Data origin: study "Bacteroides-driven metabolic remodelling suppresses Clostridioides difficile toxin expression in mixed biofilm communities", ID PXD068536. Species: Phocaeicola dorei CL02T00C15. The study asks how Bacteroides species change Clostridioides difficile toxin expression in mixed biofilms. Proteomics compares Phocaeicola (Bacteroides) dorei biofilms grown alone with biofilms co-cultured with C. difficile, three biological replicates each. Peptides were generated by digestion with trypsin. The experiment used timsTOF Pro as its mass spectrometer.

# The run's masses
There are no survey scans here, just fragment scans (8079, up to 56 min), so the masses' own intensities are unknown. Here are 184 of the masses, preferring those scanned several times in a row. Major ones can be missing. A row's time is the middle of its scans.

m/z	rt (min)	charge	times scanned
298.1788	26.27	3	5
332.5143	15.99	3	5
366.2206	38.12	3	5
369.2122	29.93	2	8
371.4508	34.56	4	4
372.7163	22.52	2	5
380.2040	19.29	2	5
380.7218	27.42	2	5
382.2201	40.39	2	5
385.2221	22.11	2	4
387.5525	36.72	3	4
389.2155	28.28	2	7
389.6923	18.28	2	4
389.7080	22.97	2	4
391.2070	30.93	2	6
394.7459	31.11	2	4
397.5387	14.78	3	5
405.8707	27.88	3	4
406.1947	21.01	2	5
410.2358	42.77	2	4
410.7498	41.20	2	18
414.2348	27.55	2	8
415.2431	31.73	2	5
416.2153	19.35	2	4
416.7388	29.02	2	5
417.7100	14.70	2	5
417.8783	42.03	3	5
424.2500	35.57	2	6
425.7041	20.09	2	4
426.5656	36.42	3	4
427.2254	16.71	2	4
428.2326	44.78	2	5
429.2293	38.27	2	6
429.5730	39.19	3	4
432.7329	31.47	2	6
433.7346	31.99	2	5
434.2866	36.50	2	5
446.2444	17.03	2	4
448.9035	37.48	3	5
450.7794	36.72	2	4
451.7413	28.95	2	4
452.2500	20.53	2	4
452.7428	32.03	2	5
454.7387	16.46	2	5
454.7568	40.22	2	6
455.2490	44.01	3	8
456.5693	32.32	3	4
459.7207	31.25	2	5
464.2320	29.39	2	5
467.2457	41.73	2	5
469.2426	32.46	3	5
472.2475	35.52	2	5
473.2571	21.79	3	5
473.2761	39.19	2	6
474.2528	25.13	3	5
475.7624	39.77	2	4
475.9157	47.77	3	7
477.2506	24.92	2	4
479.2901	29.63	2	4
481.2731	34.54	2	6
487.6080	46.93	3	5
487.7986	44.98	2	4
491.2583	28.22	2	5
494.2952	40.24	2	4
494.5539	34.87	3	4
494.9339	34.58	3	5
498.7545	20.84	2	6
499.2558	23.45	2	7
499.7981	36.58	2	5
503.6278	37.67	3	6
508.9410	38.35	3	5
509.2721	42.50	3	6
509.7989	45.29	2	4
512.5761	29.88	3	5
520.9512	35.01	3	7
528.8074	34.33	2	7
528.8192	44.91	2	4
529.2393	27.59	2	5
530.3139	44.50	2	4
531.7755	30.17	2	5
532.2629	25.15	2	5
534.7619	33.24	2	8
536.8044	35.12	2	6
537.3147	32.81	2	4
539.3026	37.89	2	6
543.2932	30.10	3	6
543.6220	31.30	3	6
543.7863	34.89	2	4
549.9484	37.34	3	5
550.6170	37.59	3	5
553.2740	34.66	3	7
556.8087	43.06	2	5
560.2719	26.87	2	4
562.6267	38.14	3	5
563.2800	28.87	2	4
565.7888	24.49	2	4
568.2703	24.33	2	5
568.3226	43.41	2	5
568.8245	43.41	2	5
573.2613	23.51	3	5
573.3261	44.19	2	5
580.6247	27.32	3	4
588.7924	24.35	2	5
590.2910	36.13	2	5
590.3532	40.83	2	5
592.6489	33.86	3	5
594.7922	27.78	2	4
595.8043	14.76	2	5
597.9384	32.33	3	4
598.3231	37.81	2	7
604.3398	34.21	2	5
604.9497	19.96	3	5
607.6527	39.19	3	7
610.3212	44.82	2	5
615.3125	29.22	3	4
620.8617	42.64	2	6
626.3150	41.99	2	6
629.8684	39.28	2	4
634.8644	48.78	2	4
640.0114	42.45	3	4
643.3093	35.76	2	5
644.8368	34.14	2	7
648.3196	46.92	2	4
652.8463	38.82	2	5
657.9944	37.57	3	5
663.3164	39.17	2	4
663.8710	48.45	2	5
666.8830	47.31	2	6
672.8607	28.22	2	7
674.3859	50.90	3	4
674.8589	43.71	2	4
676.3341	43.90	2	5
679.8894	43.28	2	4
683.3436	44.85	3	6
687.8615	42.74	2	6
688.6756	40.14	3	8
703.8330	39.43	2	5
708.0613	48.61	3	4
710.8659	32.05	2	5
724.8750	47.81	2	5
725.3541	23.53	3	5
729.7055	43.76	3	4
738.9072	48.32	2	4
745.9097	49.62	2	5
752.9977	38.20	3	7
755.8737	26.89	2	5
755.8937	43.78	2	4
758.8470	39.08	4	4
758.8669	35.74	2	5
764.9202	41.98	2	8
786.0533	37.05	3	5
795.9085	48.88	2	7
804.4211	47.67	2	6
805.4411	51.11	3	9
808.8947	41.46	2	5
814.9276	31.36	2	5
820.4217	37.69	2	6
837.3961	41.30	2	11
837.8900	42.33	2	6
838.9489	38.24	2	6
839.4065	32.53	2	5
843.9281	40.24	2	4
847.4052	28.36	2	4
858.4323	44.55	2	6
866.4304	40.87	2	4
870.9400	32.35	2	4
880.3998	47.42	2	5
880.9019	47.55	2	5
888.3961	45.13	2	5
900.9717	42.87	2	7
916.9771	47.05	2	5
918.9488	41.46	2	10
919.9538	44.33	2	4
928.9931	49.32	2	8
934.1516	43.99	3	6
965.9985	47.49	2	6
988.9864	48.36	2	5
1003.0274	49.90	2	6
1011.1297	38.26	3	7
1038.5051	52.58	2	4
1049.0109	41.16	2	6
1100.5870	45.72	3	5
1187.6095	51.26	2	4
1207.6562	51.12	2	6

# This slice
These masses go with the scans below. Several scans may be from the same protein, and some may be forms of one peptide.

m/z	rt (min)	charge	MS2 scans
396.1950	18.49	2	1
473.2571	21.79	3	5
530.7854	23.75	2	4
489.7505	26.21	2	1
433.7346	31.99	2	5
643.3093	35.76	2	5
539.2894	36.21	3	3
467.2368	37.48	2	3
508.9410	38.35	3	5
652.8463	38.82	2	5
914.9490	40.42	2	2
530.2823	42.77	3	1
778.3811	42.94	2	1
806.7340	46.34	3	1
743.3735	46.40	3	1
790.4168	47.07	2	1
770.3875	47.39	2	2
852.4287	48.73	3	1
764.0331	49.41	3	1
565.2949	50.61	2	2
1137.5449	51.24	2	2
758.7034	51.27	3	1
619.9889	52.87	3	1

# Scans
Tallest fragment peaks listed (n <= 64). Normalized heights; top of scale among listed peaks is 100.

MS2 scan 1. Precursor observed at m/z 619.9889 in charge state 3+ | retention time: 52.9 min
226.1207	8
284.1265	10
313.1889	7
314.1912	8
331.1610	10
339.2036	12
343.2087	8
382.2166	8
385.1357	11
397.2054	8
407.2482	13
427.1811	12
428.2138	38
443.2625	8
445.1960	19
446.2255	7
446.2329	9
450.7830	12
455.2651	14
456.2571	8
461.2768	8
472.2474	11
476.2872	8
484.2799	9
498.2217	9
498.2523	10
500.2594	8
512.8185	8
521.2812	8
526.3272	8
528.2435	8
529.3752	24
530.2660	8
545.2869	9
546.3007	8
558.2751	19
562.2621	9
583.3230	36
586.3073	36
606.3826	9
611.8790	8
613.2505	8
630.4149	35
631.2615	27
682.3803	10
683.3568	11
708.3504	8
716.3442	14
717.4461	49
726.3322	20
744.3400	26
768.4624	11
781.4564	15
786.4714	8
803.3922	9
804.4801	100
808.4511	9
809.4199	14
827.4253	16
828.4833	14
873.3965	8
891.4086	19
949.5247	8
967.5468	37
Marked peaks: b_4-H2O+ at 385.14, internal SELD at 445.20, y_9++ at 484.28, b_5-H2O+ at 498.22, y_5+ at 529.38, b_6-H2O+ at 613.25, y_6+ at 630.41, b_6+ at 631.26, a_7+ at 716.34, y_7+ at 717.45, b_7-H2O+ at 726.33, b_7+ at 744.34, y_8-H2O+ at 786.47, y_8+ at 804.48, y_15-H2O++ at 827.43, b_8-H2O+ at 873.40, b_8+ at 891.41, y_9-H2O+ at 949.52, y_9+ at 967.55
First choice: GESELDLFYSSTGILVK (confidence 90%)
Protein: Putative beta-lactamase-inhibitor-like PepSY-like domain-containing protein (E1I98_17580, A0A4R4GDZ2)

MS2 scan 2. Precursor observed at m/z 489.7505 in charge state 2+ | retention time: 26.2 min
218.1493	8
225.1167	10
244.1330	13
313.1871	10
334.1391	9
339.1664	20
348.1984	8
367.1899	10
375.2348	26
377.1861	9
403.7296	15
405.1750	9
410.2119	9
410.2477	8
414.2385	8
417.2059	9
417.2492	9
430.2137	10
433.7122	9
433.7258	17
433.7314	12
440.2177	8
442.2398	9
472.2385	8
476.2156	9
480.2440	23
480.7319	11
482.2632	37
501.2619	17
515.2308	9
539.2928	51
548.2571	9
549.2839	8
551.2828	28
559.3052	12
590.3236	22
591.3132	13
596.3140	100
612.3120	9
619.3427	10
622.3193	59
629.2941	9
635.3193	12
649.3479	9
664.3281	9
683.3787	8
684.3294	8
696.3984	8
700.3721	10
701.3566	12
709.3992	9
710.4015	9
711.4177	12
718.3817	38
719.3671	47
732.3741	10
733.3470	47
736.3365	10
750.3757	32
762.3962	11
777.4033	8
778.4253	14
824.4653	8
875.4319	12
Marked peaks: y_2+ at 218.15, internal AFN(deam) at 334.14, b_3-H2O+ at 339.17, internal AAFN(deam) at 405.18, y_4+ at 480.24, y_5+ at 551.28, y_6+ at 622.32, b_6-NH3+ at 629.29, y_7-NH3+ at 733.35, y_7+ at 750.38
First choice: EVQAAFN(deam)AK (confidence 95%)
Protein: Putative beta-lactamase-inhibitor-like PepSY-like domain-containing protein (E1I98_17580, A0A4R4GDZ2)

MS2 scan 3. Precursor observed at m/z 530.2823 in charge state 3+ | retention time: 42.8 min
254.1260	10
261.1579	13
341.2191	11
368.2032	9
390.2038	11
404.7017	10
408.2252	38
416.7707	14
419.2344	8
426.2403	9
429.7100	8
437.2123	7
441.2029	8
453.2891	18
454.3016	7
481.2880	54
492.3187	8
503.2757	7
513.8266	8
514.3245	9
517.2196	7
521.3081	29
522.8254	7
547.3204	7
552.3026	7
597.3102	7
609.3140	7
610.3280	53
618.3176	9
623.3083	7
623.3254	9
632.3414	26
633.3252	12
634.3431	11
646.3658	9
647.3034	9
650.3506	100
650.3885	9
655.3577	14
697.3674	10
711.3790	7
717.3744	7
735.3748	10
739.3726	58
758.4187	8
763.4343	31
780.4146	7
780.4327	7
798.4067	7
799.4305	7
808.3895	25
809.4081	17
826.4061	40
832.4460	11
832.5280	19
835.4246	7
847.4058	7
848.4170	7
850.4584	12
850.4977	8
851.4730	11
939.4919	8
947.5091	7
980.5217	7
Marked peaks: b_2-NH3+ at 254.13, y_2+ at 261.16, b_3+ at 368.20, internal ELF at 390.20, b_7-H2O++ at 404.70, y_3+ at 408.23, b_4+ at 481.29, y_4+ at 521.31, b_5+ at 610.33, y_5-H2O+ at 632.34, y_5-NH3+ at 633.33, y_5+ at 650.35, a_6+ at 711.38, b_6+ at 739.37, y_6+ at 763.43, a_7+ at 798.41, b_7-H2O+ at 808.39, b_7+ at 826.41, y_7+ at 850.46, b_8+ at 939.49
First choice: NRPIEESLELFNK (confidence 99%)
Protein: Glutamine--tRNA ligase (FSA04_07415, A0A5C6KRP1)

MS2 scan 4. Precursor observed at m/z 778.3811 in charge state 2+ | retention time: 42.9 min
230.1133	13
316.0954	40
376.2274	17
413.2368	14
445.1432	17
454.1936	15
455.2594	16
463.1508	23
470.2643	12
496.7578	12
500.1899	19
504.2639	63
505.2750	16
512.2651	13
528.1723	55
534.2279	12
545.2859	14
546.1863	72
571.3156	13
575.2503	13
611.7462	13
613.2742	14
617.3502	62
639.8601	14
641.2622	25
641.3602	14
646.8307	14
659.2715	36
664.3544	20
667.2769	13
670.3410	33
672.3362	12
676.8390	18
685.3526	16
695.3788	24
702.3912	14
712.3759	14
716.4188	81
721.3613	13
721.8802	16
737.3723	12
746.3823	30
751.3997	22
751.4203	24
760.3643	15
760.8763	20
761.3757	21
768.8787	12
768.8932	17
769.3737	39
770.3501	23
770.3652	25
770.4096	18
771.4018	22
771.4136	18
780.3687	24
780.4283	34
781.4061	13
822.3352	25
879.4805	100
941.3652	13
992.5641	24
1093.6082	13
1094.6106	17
Marked peaks: b_3-H2O+ at 316.10, b_4-H2O+ at 445.14, b_4+ at 463.15, y_4+ at 504.26, b_5-H2O+ at 546.19, y_5+ at 617.35, b_6-H2O+ at 659.27, y_11-NH3++ at 676.84, y_11++ at 685.35, y_6+ at 716.42, parent-CH4SO++ at 746.38, parent-H2O++ at 769.37, b_7-H2O+ at 822.34, y_7+ at 879.48, y_8+ at 992.56, y_9+ at 1093.61
First choice: EGM(ox)ETLYVIEVEK (confidence 99%)
Protein: Putative beta-lactamase-inhibitor-like PepSY-like domain-containing protein (E1I98_17580, A0A4R4GDZ2)

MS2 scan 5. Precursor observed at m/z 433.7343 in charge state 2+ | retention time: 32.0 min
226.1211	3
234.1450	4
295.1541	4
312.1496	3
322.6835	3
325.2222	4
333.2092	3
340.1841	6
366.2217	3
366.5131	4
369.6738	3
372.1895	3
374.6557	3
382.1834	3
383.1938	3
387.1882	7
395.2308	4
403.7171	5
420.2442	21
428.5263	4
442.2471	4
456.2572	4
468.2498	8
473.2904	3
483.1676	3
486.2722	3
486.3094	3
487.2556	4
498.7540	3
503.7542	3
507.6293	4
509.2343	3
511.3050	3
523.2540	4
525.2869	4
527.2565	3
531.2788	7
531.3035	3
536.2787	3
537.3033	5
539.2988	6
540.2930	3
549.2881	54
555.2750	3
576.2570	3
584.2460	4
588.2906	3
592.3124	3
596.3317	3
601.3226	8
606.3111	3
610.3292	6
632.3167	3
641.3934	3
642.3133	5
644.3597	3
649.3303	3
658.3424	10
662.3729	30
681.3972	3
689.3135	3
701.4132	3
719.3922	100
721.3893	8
Marked peaks: y_2+ at 234.15, y_6-H2O++ at 322.68, y_3+ at 333.21, internal GIES at 387.19, y_4+ at 420.24, y_5-H2O+ at 531.28, y_5+ at 549.29, y_6-H2O+ at 644.36, y_6+ at 662.37, y_7+ at 719.39
First choice: FGIESVSK (confidence 99%)
Protein: Glutaminase (glsA, A0A6L3IPT6)

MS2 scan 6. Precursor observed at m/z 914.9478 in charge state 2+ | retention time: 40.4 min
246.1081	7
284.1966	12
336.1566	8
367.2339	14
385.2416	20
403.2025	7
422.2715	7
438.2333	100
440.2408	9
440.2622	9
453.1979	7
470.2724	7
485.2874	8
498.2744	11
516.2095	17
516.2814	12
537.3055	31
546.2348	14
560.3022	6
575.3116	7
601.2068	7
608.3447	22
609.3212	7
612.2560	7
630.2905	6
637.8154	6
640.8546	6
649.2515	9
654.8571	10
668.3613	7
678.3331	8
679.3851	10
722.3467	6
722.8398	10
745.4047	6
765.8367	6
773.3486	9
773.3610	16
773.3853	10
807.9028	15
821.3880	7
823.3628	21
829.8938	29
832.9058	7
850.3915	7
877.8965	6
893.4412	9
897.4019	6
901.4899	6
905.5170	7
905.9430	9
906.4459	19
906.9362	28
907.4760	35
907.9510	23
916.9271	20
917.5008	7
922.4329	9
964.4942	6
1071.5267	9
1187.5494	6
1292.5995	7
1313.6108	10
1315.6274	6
Marked peaks: b_3+ at 284.20, b_4-H2O+ at 367.23, b_4+ at 385.24, y_4+ at 438.23, b_5-H2O+ at 498.27, b_5+ at 516.28, y_5+ at 537.31, y_6+ at 608.34, y_7+ at 679.39, y_13++ at 722.84, y_14++ at 773.35, y_15-NH3++ at 821.39, y_15++ at 829.89, parent-H2O++ at 905.94, parent-NH3++ at 906.45, y_9+ at 907.48, b_8+ at 922.43, b_12+ at 1292.60, y_12+ at 1313.61
First choice: VALTMQDYNNAAVYAGK (confidence 99%)
Protein: Membrane protein (CE91St7_03470, A0A076J024)

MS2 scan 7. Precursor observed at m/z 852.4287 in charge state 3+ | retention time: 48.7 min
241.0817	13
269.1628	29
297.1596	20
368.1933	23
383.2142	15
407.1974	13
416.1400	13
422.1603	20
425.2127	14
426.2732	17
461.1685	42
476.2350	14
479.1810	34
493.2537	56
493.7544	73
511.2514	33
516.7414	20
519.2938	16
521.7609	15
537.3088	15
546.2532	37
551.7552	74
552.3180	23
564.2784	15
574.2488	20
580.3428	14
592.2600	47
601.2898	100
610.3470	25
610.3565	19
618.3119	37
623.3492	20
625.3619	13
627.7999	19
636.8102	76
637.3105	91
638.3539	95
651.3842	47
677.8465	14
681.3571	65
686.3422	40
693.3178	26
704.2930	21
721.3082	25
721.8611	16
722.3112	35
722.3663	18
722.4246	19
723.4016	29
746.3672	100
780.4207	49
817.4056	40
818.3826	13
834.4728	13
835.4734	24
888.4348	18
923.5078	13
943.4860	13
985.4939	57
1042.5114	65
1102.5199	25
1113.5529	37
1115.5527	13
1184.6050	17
Marked peaks: b_2-H2O+ at 241.08, internal PAAGA at 368.19, b_3+ at 422.16, b_4-H2O+ at 461.17, y_4+ at 476.24, b_4+ at 479.18, y_11++ at 493.25, y_12++ at 521.76, b_5-H2O+ at 574.25, b_5+ at 592.26, y_6-NH3+ at 601.29, y_6+ at 618.31, y_16++ at 677.85, b_6+ at 721.31, y_8+ at 746.37, y_9+ at 817.41, y_10+ at 888.43, y_11+ at 985.49, y_12+ at 1042.51, b_11+ at 1102.52, y_13+ at 1113.55, y_14+ at 1184.61
First choice: EEYGIEPAAAAVAVAAGPAAGAAAAEEK (confidence 99%)
Protein: Large ribosomal subunit protein bL12 (rplL, A0A076IUH2)

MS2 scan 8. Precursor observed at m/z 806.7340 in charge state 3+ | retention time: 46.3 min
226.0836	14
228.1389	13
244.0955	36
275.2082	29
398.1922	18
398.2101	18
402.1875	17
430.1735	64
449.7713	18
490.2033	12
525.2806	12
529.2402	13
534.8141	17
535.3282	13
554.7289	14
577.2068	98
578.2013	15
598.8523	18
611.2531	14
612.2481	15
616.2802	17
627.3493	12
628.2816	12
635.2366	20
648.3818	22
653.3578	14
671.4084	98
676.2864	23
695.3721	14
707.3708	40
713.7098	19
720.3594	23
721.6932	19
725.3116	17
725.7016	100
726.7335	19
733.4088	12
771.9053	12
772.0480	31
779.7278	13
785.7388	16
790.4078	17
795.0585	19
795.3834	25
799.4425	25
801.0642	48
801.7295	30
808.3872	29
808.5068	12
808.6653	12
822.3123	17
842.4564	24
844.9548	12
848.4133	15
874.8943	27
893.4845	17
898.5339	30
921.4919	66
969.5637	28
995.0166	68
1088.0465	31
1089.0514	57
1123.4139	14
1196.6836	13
Marked peaks: b_2-H2O+ at 226.08, b_2+ at 244.10, y_2+ at 275.21, b_3+ at 430.17, y_8++ at 449.77, internal WDVQ at 529.24, b_4+ at 577.21, y_11++ at 598.85, y_12++ at 648.38, y_6+ at 671.41, y_19+++ at 725.70, b_7+ at 822.31, y_15++ at 842.46, y_8+ at 898.53, y_17++ at 921.49, y_9+ at 969.56, y_18++ at 995.02, y_19++ at 1088.05, b_9+ at 1123.41
First choice: NEWM(ox)GTSWDVQVANLPEAVKK (confidence 99%)
Protein: Putative beta-lactamase-inhibitor-like PepSY-like domain-containing protein (E1I98_17580, A0A4R4GDZ2)

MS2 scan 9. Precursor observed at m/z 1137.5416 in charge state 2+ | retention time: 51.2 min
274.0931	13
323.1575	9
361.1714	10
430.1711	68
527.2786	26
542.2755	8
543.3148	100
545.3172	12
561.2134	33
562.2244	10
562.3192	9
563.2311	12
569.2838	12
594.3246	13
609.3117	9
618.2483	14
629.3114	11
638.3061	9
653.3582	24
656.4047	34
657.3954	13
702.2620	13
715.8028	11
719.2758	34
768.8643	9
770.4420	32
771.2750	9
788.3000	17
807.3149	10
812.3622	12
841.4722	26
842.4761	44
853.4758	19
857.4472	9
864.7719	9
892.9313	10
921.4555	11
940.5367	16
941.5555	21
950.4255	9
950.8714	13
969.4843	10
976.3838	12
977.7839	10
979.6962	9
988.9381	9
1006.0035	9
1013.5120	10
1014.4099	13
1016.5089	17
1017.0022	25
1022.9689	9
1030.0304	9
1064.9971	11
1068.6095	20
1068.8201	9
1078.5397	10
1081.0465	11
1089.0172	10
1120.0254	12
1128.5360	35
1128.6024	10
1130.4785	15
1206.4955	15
Marked peaks: b_3+ at 430.17, y_5+ at 543.31, b_4+ at 561.21, y_6+ at 656.40, b_6-NH3+ at 702.26, b_6+ at 719.28, y_7+ at 770.44, b_7-H2O+ at 788.30, y_8+ at 841.47, y_16++ at 857.45, y_9+ at 940.54, y_10+ at 1068.61, parent-H2O++ at 1128.54, b_10+ at 1206.50
First choice: NEWMGTSWDVQVANLPEAVK (confidence 90%)
Protein: Putative beta-lactamase-inhibitor-like PepSY-like domain-containing protein (E1I98_17580, A0A4R4GDZ2)

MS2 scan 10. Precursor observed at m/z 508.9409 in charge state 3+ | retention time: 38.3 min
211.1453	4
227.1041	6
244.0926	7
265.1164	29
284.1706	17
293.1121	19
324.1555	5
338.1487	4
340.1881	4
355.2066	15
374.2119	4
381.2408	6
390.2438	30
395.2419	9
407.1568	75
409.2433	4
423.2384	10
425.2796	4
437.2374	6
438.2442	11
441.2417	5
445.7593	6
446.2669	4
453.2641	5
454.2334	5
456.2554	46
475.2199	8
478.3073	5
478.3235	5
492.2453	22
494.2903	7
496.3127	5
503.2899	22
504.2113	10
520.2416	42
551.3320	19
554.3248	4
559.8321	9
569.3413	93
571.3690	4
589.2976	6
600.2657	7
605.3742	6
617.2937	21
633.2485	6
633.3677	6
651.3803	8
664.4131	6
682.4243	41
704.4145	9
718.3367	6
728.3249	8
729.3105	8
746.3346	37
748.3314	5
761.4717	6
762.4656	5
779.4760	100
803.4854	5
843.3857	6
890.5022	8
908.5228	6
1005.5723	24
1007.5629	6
Marked peaks: internal LP at 211.15, internal PE at 227.10, internal EN at 244.09, a_2+ at 265.12, y_2+ at 284.17, b_2+ at 293.11, internal PEP at 324.16, internal LPE at 340.19, y_3+ at 355.21, y_7-H2O++ at 381.24, y_7++ at 390.24, b_3+ at 407.16, internal LPEP at 437.24, y_4-H2O+ at 438.24, y_8-H2O++ at 445.76, y_4+ at 456.26, a_4+ at 492.25, y_9-H2O++ at 494.29, internal PILTA at 496.31, y_9++ at 503.29, b_4+ at 520.24, y_5-H2O+ at 551.33, y_10++ at 559.83, y_5+ at 569.34, a_5+ at 589.30, b_5-NH3+ at 600.27, b_5+ at 617.29, internal PILTAH at 633.37, y_6-H2O+ at 664.41, y_6+ at 682.42, a_6+ at 718.34, b_6-H2O+ at 728.32, b_6-NH3+ at 729.31, b_6+ at 746.33, y_7-H2O+ at 761.47, y_7+ at 779.48, b_7+ at 843.39, y_8-H2O+ at 890.50, y_8+ at 908.52, y_9+ at 1005.57
First choice: YENLPEPILTAHK (confidence 99%)
Protein: Putative beta-lactamase-inhibitor-like PepSY-like domain-containing protein (E1I98_17580, A0A4R4GDZ2)

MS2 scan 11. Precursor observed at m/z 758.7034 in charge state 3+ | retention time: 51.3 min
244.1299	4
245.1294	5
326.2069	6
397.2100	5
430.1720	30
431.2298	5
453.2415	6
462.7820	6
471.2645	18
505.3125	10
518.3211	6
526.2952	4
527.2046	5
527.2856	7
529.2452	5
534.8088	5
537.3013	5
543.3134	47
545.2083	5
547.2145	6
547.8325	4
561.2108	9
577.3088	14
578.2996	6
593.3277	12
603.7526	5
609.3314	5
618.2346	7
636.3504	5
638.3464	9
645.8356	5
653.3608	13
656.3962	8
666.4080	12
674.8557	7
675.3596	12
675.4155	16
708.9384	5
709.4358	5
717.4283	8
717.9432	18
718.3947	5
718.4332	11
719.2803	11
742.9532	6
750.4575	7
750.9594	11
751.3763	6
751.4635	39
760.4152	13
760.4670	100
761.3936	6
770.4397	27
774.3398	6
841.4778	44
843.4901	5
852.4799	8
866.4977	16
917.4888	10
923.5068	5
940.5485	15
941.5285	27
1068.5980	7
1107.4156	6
The same neutral mass as scan 9, in a different charge state and at about the same time. Shared peaks include scan 9's b_4+, b_6+, y_5+, y_6+, y_7+, y_8+, y_9+ and y_10+.
Marked peaks: internal PEAV at 397.21, b_3+ at 430.17, y_10++ at 534.81, y_5+ at 543.31, b_4+ at 561.21, b_5+ at 618.23, y_6+ at 656.40, b_6+ at 719.28, y_7+ at 770.44, y_8+ at 841.48, y_9+ at 940.55, y_10+ at 1068.60, b_9+ at 1107.42
First choice: NEWMGTSWDVQVANLPEAVK (confidence 99%)
Protein: Putative beta-lactamase-inhibitor-like PepSY-like domain-containing protein (E1I98_17580, A0A4R4GDZ2)

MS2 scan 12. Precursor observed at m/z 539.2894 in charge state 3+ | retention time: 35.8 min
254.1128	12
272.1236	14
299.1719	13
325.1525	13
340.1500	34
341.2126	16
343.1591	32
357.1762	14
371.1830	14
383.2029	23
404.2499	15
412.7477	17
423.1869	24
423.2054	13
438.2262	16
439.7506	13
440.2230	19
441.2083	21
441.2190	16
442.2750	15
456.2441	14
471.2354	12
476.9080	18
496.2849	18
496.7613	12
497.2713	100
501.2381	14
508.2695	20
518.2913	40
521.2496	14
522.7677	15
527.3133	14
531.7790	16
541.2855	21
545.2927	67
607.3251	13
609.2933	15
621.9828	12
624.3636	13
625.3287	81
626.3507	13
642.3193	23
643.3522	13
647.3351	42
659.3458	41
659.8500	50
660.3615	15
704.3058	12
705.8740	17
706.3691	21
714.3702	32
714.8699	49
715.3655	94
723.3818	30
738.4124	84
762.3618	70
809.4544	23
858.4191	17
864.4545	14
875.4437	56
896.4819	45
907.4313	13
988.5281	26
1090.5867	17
Marked peaks: b_3+ at 299.17, internal QEV at 357.18, y_3+ at 404.25, y_7++ at 438.23, y_4+ at 518.29, y_9++ at 545.29, y_5+ at 647.34, y_11++ at 659.35, y_11++ isotope at 659.85, y_12-H2O++ at 714.37, y_12-NH3++ at 714.87, y_12++ at 723.38, y_6+ at 762.36, y_7-NH3+ at 858.42, y_7+ at 875.44, y_8+ at 988.53
First choice: GLQEVTILDENKEK (confidence 99%)
Protein: Putative beta-lactamase-inhibitor-like PepSY-like domain-containing protein (E1I98_17580, A0A4R4GDZ2)

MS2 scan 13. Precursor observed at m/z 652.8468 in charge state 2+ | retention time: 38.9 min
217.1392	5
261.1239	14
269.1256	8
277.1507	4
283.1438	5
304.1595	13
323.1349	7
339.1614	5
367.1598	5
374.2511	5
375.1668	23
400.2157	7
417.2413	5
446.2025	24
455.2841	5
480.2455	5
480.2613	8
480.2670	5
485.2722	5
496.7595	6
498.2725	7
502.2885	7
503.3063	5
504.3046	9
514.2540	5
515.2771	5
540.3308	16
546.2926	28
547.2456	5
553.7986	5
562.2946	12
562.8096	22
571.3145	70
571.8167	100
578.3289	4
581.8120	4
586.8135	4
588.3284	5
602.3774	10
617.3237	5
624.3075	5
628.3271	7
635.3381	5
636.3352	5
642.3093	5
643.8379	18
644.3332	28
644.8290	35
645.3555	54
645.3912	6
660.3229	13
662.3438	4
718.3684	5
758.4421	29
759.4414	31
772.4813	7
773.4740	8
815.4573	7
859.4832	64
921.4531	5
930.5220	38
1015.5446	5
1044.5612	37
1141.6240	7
Marked peaks: b_2+ at 261.12, y_2+ at 304.16, b_3+ at 375.17, y_3-NH3+ at 400.22, y_3+ at 417.24, b_4+ at 446.20, internal IVEI at 455.28, y_4+ at 546.29, b_5+ at 547.25, y_10-NH3++ at 562.81, y_10++ at 571.31, y_5-NH3+ at 628.33, parent-H2O++ at 643.84, parent-NH3++ at 644.33, parent-NH3++ isotope at 644.83, y_5+ at 645.36, b_6+ at 660.32, y_6+ at 758.44, y_7+ at 859.48, y_8+ at 930.52, y_9+ at 1044.56, y_10+ at 1141.62
First choice: YPNATIVEIER (confidence 99%)
Protein: Putative beta-lactamase-inhibitor-like PepSY-like domain-containing protein (E1I98_17580, A0A4R4GDZ2)

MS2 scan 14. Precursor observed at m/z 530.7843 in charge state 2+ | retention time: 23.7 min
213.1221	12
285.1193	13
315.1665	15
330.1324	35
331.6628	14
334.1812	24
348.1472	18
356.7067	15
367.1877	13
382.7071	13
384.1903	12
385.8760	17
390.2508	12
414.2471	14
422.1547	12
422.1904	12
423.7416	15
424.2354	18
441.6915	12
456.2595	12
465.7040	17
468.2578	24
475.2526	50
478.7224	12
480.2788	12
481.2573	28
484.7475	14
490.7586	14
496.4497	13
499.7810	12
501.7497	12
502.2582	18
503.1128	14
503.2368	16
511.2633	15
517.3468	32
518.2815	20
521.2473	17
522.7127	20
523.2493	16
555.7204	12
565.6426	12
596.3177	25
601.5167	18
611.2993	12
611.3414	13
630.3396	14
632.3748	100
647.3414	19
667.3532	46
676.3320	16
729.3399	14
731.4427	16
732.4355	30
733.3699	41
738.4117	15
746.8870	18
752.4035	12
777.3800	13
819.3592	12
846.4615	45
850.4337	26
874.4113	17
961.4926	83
Marked peaks: b_3+ at 330.13, y_7++ at 423.74, y_8++ at 481.26, y_4+ at 517.35, y_5+ at 632.37, y_6+ at 731.44, y_7+ at 846.46, y_8+ at 961.49
First choice: VDDVDKLTR (confidence 99%)
Protein: Putative beta-lactamase-inhibitor-like PepSY-like domain-containing protein (E1I98_17580, A0A4R4GDZ2)

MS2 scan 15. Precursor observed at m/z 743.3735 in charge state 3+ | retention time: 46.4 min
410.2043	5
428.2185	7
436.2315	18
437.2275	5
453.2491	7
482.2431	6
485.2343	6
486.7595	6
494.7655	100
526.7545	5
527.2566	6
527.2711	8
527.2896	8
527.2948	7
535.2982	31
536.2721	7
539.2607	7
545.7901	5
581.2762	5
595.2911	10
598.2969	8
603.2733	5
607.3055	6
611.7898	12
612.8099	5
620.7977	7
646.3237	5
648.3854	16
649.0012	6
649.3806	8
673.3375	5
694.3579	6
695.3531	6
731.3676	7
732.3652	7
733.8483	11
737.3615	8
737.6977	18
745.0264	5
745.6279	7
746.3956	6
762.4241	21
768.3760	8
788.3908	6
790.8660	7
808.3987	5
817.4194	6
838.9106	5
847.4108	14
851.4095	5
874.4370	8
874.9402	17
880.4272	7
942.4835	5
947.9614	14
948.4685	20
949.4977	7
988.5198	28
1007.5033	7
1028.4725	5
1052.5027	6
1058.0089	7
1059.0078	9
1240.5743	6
Marked peaks: y_3+ at 436.23, y_7-H2O++ at 437.23, y_8++ at 494.77, b_9++ at 526.75, b_9++ isotope at 527.26, y_4+ at 535.30, y_9-H2O++ at 536.27, b_5+ at 595.29, b_11-H2O++ at 611.79, b_11++ at 620.80, y_11++ at 646.32, y_5+ at 648.39, b_6+ at 694.36, b_13++ at 733.85, parent-H2O+++ at 737.36, parent-NH3+++ at 737.70, y_6+ at 762.42, b_14++ at 790.87, y_14-H2O++ at 808.40, y_14++ at 817.42, b_15++ at 847.41, y_15++ at 874.44, y_15++ isotope at 874.94, y_16++ at 947.96, y_16++ isotope at 948.47, y_8+ at 988.52, b_9+ at 1052.50, y_18++ at 1058.01, b_11+ at 1240.57
First choice: IGYFNVDKDSTPENLVFNR (confidence 99%)
Protein: a variant or close relative of Glutamine--tRNA ligase (FSA04_07415, A0A5C6KRP1)

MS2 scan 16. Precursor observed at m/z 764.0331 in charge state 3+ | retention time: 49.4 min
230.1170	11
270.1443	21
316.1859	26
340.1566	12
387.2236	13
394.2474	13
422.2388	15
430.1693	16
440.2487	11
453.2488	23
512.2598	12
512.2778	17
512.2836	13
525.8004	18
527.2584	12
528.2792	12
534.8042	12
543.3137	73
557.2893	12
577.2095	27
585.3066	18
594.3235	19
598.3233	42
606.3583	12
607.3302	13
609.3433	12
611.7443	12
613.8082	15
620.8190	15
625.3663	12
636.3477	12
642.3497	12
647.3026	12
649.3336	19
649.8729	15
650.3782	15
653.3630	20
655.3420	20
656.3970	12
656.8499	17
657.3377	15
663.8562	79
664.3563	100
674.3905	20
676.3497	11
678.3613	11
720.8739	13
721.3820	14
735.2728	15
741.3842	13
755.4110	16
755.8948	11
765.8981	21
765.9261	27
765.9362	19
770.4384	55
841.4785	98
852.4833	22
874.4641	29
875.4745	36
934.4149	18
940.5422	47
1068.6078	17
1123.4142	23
Relative to scan 11, the neutral mass is about 15.99 Da heavier. The peaks in common include that scan's b_3+, y_5+, y_6+, y_7+, y_8+, y_9+, y_10+ and y_10++. Shifted by that mass: that scan's b_4+ to 577.21, b_6+ to 735.27, b_9+ to 1123.41.
Marked peaks: b_3+ at 430.17, y_10-H2O++ at 525.80, y_10++ at 534.80, y_5+ at 543.31, b_4+ at 577.21, y_6+ at 656.40, b_6+ at 735.27, y_7+ at 770.44, y_8+ at 841.48, y_9+ at 940.54, y_10+ at 1068.61, b_9+ at 1123.41
First choice: NEWM(ox)GTSWDVQVANLPEAVK (confidence 99%)
Protein: Putative beta-lactamase-inhibitor-like PepSY-like domain-containing protein (E1I98_17580, A0A4R4GDZ2)

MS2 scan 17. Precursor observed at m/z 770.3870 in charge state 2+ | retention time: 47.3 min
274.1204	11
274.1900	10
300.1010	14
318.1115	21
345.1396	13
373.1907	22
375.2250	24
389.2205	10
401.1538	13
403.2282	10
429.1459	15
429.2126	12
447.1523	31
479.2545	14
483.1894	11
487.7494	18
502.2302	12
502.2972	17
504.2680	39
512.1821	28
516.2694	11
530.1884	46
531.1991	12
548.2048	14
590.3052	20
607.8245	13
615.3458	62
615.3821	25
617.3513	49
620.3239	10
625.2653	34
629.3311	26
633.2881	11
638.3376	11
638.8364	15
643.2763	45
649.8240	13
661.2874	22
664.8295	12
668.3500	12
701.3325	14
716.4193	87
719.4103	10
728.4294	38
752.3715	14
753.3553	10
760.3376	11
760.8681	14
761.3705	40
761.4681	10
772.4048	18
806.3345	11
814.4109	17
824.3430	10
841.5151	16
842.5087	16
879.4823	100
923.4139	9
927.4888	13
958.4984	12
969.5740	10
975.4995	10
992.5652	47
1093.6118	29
Relative to scan 4, this peptide measures about 15.99 Da lighter. Recurring here: scan 4's y_4+, y_5+, y_6+, y_7+, y_8+ and y_9+. Moved by the same mass: scan 4's b_4+ to 447.15.
Marked peaks: b_3-H2O+ at 300.10, b_3+ at 318.11, y_3+ at 375.23, b_4-H2O+ at 429.15, b_4+ at 447.15, y_4+ at 504.27, b_5-H2O+ at 530.19, b_5+ at 548.20, y_5+ at 617.35, a_6+ at 633.29, b_6-H2O+ at 643.28, b_6+ at 661.29, y_11-H2O++ at 668.35, y_6+ at 716.42, parent-H2O++ at 761.37, b_7-H2O+ at 806.33, b_7+ at 824.34, y_7+ at 879.48, b_8+ at 923.41, y_8+ at 992.57, y_9+ at 1093.61
First choice: EGMETLYVIEVEK (confidence 99%)
Protein: Putative beta-lactamase-inhibitor-like PepSY-like domain-containing protein (E1I98_17580, A0A4R4GDZ2)

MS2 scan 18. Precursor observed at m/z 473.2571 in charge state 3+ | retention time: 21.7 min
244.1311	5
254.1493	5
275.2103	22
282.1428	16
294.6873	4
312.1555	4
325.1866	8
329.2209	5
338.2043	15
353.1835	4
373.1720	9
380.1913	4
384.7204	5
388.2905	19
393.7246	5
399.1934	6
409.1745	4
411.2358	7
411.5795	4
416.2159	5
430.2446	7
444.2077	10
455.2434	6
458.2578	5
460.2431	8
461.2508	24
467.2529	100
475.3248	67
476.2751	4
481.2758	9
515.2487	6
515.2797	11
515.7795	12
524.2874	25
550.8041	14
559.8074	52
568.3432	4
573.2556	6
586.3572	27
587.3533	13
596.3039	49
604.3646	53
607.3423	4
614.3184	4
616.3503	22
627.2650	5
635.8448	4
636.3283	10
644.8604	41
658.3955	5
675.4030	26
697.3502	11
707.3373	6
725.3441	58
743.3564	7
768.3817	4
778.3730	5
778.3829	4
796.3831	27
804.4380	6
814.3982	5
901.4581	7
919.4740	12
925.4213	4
Marked peaks: internal KD at 244.13, y_2+ at 275.21, b_3-H2O+ at 282.14, internal SLK at 329.22, y_6++ at 338.20, b_4-H2O+ at 353.18, internal KDE at 373.17, y_3+ at 388.29, y_7-H2O++ at 393.72, b_8-NH3++ at 399.19, y_11+++ at 411.24, y_12+++ at 430.24, internal AKDE at 444.21, internal ESLK at 458.26, y_8++ at 460.24, parent-H2O+++ at 467.25, y_4+ at 475.32, b_5-H2O+ at 481.28, y_9-H2O++ at 515.28, y_9-NH3++ at 515.78, y_9++ at 524.29, y_10-H2O++ at 550.80, y_10++ at 559.81, y_5-H2O+ at 586.36, b_6-H2O+ at 596.30, y_5+ at 604.36, y_11-H2O++ at 607.34, b_6+ at 614.32, y_11++ at 616.35, b_12++ at 636.33, y_12++ at 644.86, y_6+ at 675.40, b_7-H2O+ at 725.34, b_7+ at 743.36, b_8-H2O+ at 796.38, y_7+ at 804.44, b_8+ at 814.40, y_8-H2O+ at 901.46, y_8+ at 919.47, b_9-H2O+ at 925.42
First choice: EGLAKDEAESLKK (confidence 99%)
Protein: Large ribosomal subunit protein bL12 (rplL, A0A076IUH2)

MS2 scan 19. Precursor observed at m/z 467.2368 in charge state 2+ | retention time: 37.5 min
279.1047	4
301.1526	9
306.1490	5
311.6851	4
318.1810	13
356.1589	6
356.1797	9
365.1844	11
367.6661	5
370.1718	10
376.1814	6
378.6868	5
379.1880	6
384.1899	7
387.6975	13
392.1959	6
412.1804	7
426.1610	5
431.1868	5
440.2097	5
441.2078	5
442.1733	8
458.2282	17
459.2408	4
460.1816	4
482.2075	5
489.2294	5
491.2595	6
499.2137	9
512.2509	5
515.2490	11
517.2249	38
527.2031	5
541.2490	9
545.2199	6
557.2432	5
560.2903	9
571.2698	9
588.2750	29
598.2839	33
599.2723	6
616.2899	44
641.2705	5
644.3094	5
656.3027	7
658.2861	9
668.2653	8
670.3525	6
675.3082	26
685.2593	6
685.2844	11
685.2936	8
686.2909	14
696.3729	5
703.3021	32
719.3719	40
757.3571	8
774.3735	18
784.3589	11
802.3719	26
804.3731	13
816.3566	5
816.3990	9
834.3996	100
Marked peaks: internal KDG at 301.15, y_2+ at 318.18, b_4-H2O+ at 440.21, b_4+ at 458.23, internal DGTW at 460.18, b_5+ at 515.25, b_6-H2O+ at 598.28, b_6-NH3+ at 599.27, b_6+ at 616.29, y_6+ at 719.37, a_7+ at 774.37, b_7-H2O+ at 784.36, b_7+ at 802.37, y_7+ at 834.40
First choice: VDKDGTWL (confidence 99%)
Protein: Putative beta-lactamase-inhibitor-like PepSY-like domain-containing protein (E1I98_17580, A0A4R4GDZ2)

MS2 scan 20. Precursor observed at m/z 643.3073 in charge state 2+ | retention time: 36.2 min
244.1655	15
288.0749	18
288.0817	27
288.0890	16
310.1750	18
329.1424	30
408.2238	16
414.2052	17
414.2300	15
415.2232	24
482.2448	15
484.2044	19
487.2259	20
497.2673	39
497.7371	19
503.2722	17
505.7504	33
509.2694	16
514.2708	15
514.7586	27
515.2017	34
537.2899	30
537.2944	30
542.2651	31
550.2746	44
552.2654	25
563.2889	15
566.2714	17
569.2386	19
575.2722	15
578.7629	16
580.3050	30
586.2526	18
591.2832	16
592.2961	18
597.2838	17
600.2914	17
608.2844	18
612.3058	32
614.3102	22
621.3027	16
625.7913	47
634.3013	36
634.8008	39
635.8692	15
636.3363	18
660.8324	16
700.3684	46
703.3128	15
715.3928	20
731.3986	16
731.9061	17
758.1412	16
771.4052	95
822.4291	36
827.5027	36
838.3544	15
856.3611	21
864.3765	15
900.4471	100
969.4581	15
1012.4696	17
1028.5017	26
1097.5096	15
Marked peaks: y_2+ at 310.18, y_8-H2O++ at 505.75, y_8++ at 514.76, b_5+ at 515.20, y_4+ at 537.29, y_9++ at 550.27, b_6+ at 586.25, parent-H2O++ at 634.30, parent-NH3++ at 634.80, y_5+ at 700.37, y_6+ at 771.41, y_7+ at 900.45, y_8+ at 1028.50
First choice: DAAQEAYNLYK (confidence 99%)
Protein: Glutaminase (glsA, A0A6L3IPT6)

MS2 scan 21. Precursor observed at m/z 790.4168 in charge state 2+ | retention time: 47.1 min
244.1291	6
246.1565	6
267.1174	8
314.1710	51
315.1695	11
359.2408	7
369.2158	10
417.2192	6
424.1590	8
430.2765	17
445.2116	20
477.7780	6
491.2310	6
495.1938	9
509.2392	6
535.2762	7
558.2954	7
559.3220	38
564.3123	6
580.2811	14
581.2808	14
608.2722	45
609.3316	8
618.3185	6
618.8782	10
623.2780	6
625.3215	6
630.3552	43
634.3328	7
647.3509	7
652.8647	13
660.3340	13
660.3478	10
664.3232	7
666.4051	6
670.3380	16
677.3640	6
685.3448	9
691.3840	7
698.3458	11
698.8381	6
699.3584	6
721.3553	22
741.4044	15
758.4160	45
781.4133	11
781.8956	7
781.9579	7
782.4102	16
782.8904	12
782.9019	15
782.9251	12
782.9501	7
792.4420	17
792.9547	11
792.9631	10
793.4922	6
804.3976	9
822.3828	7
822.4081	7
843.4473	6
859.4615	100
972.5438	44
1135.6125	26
Marked peaks: y_2+ at 246.16, b_3+ at 314.17, y_3+ at 359.24, a_4+ at 417.22, y_4+ at 430.28, b_4+ at 445.21, y_9-H2O++ at 477.78, internal AEMY at 495.19, internal MYLT at 509.24, y_5+ at 559.32, a_5+ at 580.28, b_5+ at 608.27, y_11-NH3++ at 625.32, y_6+ at 630.36, y_12++ at 698.35, b_6+ at 721.36, y_7+ at 758.42, parent-H2O++ at 781.41, parent-NH3++ at 781.90, b_7-H2O+ at 804.40, b_7+ at 822.41, y_8+ at 859.46, y_9+ at 972.54, y_10+ at 1135.61
First choice: LAEMYLTQAEALAR (confidence 99%)
Protein: Membrane protein (CE91St7_03470, A0A076J024)

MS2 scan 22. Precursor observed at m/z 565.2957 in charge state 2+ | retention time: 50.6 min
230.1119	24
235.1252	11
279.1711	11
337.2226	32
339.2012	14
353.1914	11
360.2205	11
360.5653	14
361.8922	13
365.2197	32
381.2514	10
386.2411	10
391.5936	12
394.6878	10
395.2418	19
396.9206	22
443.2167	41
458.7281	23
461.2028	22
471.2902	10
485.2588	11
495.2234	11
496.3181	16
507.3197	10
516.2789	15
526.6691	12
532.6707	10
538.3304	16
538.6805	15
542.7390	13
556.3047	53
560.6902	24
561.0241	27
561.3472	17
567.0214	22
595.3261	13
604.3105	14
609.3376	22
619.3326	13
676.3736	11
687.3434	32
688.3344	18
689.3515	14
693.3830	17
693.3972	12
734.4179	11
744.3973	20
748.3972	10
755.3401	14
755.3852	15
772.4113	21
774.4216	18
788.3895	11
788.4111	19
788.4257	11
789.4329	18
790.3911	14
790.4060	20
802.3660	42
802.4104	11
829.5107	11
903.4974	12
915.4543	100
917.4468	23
Marked peaks: y_3+ at 443.22, y_4+ at 556.30, y_5+ at 687.34, y_6+ at 802.37, y_7+ at 915.45
First choice: TLLDMIMHR (confidence 99%)
Protein: Gliding motility lipoprotein GldB (FSA04_07900, A0A5C6L9L4)

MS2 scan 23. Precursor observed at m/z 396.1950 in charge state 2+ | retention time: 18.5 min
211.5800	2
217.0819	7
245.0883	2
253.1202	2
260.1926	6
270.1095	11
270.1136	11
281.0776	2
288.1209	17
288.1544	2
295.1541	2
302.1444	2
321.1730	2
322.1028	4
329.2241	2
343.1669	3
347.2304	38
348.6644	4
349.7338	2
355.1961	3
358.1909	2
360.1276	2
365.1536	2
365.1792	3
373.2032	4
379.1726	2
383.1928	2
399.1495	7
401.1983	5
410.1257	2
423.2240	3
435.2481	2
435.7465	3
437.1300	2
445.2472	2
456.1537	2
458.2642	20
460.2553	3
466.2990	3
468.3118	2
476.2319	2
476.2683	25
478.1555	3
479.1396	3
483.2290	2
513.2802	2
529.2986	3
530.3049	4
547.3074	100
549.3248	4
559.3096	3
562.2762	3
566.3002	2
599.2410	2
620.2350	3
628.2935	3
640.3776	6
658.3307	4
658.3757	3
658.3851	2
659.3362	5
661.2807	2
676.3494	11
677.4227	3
Marked peaks: a_2+ at 217.08, y_2+ at 260.19, a_3+ at 288.12, y_3-H2O+ at 329.22, y_3+ at 347.23, y_4-H2O+ at 458.26, y_4+ at 476.27, y_5-H2O+ at 529.30, y_5+ at 547.31, y_6-H2O+ at 658.33, y_6-NH3+ at 659.34, y_6+ at 676.35
First choice: DEAESLK (confidence 98%)
Protein: Large ribosomal subunit protein bL12 (rplL, A0A076IUH2)

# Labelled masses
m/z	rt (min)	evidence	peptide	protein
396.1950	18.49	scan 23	DEAESLK	rplL
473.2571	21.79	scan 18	EGLAKDEAESLKK	rplL
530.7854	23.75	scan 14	VDDVDKLTR	Putative beta-lactamase-inhibitor-like PepSY-like domain-containing protein (A0A4R4GDZ2)
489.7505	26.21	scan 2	EVQAAFN(deam)AK	Putative beta-lactamase-inhibitor-like PepSY-like domain-containing protein (A0A4R4GDZ2)
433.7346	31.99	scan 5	FGIESVSK	glsA
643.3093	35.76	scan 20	DAAQEAYNLYK	glsA
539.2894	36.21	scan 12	GLQEVTILDENKEK	Putative beta-lactamase-inhibitor-like PepSY-like domain-containing protein (A0A4R4GDZ2)
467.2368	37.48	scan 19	VDKDGTWL	Putative beta-lactamase-inhibitor-like PepSY-like domain-containing protein (A0A4R4GDZ2)
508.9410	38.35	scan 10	YENLPEPILTAHK	Putative beta-lactamase-inhibitor-like PepSY-like domain-containing protein (A0A4R4GDZ2)
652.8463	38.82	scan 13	YPNATIVEIER	Putative beta-lactamase-inhibitor-like PepSY-like domain-containing protein (A0A4R4GDZ2)
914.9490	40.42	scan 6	VALTMQDYNNAAVYAGK	Membrane protein (A0A076J024)
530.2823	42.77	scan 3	NRPIEESLELFNK	Glutamine--tRNA ligase (A0A5C6KRP1)
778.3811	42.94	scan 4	EGM(ox)ETLYVIEVEK	Putative beta-lactamase-inhibitor-like PepSY-like domain-containing protein (A0A4R4GDZ2)
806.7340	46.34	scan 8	NEWM(ox)GTSWDVQVANLPEAVKK	Putative beta-lactamase-inhibitor-like PepSY-like domain-containing protein (A0A4R4GDZ2)
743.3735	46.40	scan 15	IGYFNVDKDSTPENLVFNR	a variant or close relative of Glutamine--tRNA ligase (A0A5C6KRP1)
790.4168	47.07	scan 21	LAEMYLTQAEALAR	Membrane protein (A0A076J024)
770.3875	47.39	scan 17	EGMETLYVIEVEK	Putative beta-lactamase-inhibitor-like PepSY-like domain-containing protein (A0A4R4GDZ2)
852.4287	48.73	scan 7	EEYGIEPAAAAVAVAAGPAAGAAAAEEK	rplL
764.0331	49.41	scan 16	NEWM(ox)GTSWDVQVANLPEAVK	Putative beta-lactamase-inhibitor-like PepSY-like domain-containing protein (A0A4R4GDZ2)
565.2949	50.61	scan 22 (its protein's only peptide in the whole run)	TLLDMIMHR	Gliding motility lipoprotein GldB (A0A5C6L9L4) (rests on one peptide)
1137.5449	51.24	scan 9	NEWMGTSWDVQVANLPEAVK	Putative beta-lactamase-inhibitor-like PepSY-like domain-containing protein (A0A4R4GDZ2)
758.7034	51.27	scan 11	NEWMGTSWDVQVANLPEAVK	Putative beta-lactamase-inhibitor-like PepSY-like domain-containing protein (A0A4R4GDZ2)
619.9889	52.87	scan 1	GESELDLFYSSTGILVK	Putative beta-lactamase-inhibitor-like PepSY-like domain-containing protein (A0A4R4GDZ2)

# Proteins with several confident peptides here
- Scans 1, 2, 4, 8, 9, 10, 11, 12, 13, 14, 16, 17 and 19: 10 peptides of Putative beta-lactamase-inhibitor-like PepSY-like domain-containing protein (E1I98_17580, A0A4R4GDZ2). These scans cover residues 40-48, 95-107, 116-154, 185-195, 198-211, 219-239 and 281-288 of its 288 residues.
- Scans 3 and 15: 2 peptides of Glutamine--tRNA ligase (FSA04_07415, A0A5C6KRP1) or of its close relatives.
- Scans 5 and 20: 2 peptides of Glutaminase (glsA, A0A6L3IPT6). These scans cover residues 12-22 and 65-72 of its 320 residues.
- Scans 6 and 21: 2 peptides of Membrane protein (CE91St7_03470, A0A076J024). These scans cover residues 237-253 and 380-393 of its 496 residues.
- Scans 7, 18 and 23: 3 peptides of Large ribosomal subunit protein bL12 (rplL, A0A076IUH2). These scans cover residues 28-55 and 100-112 of its 124 residues.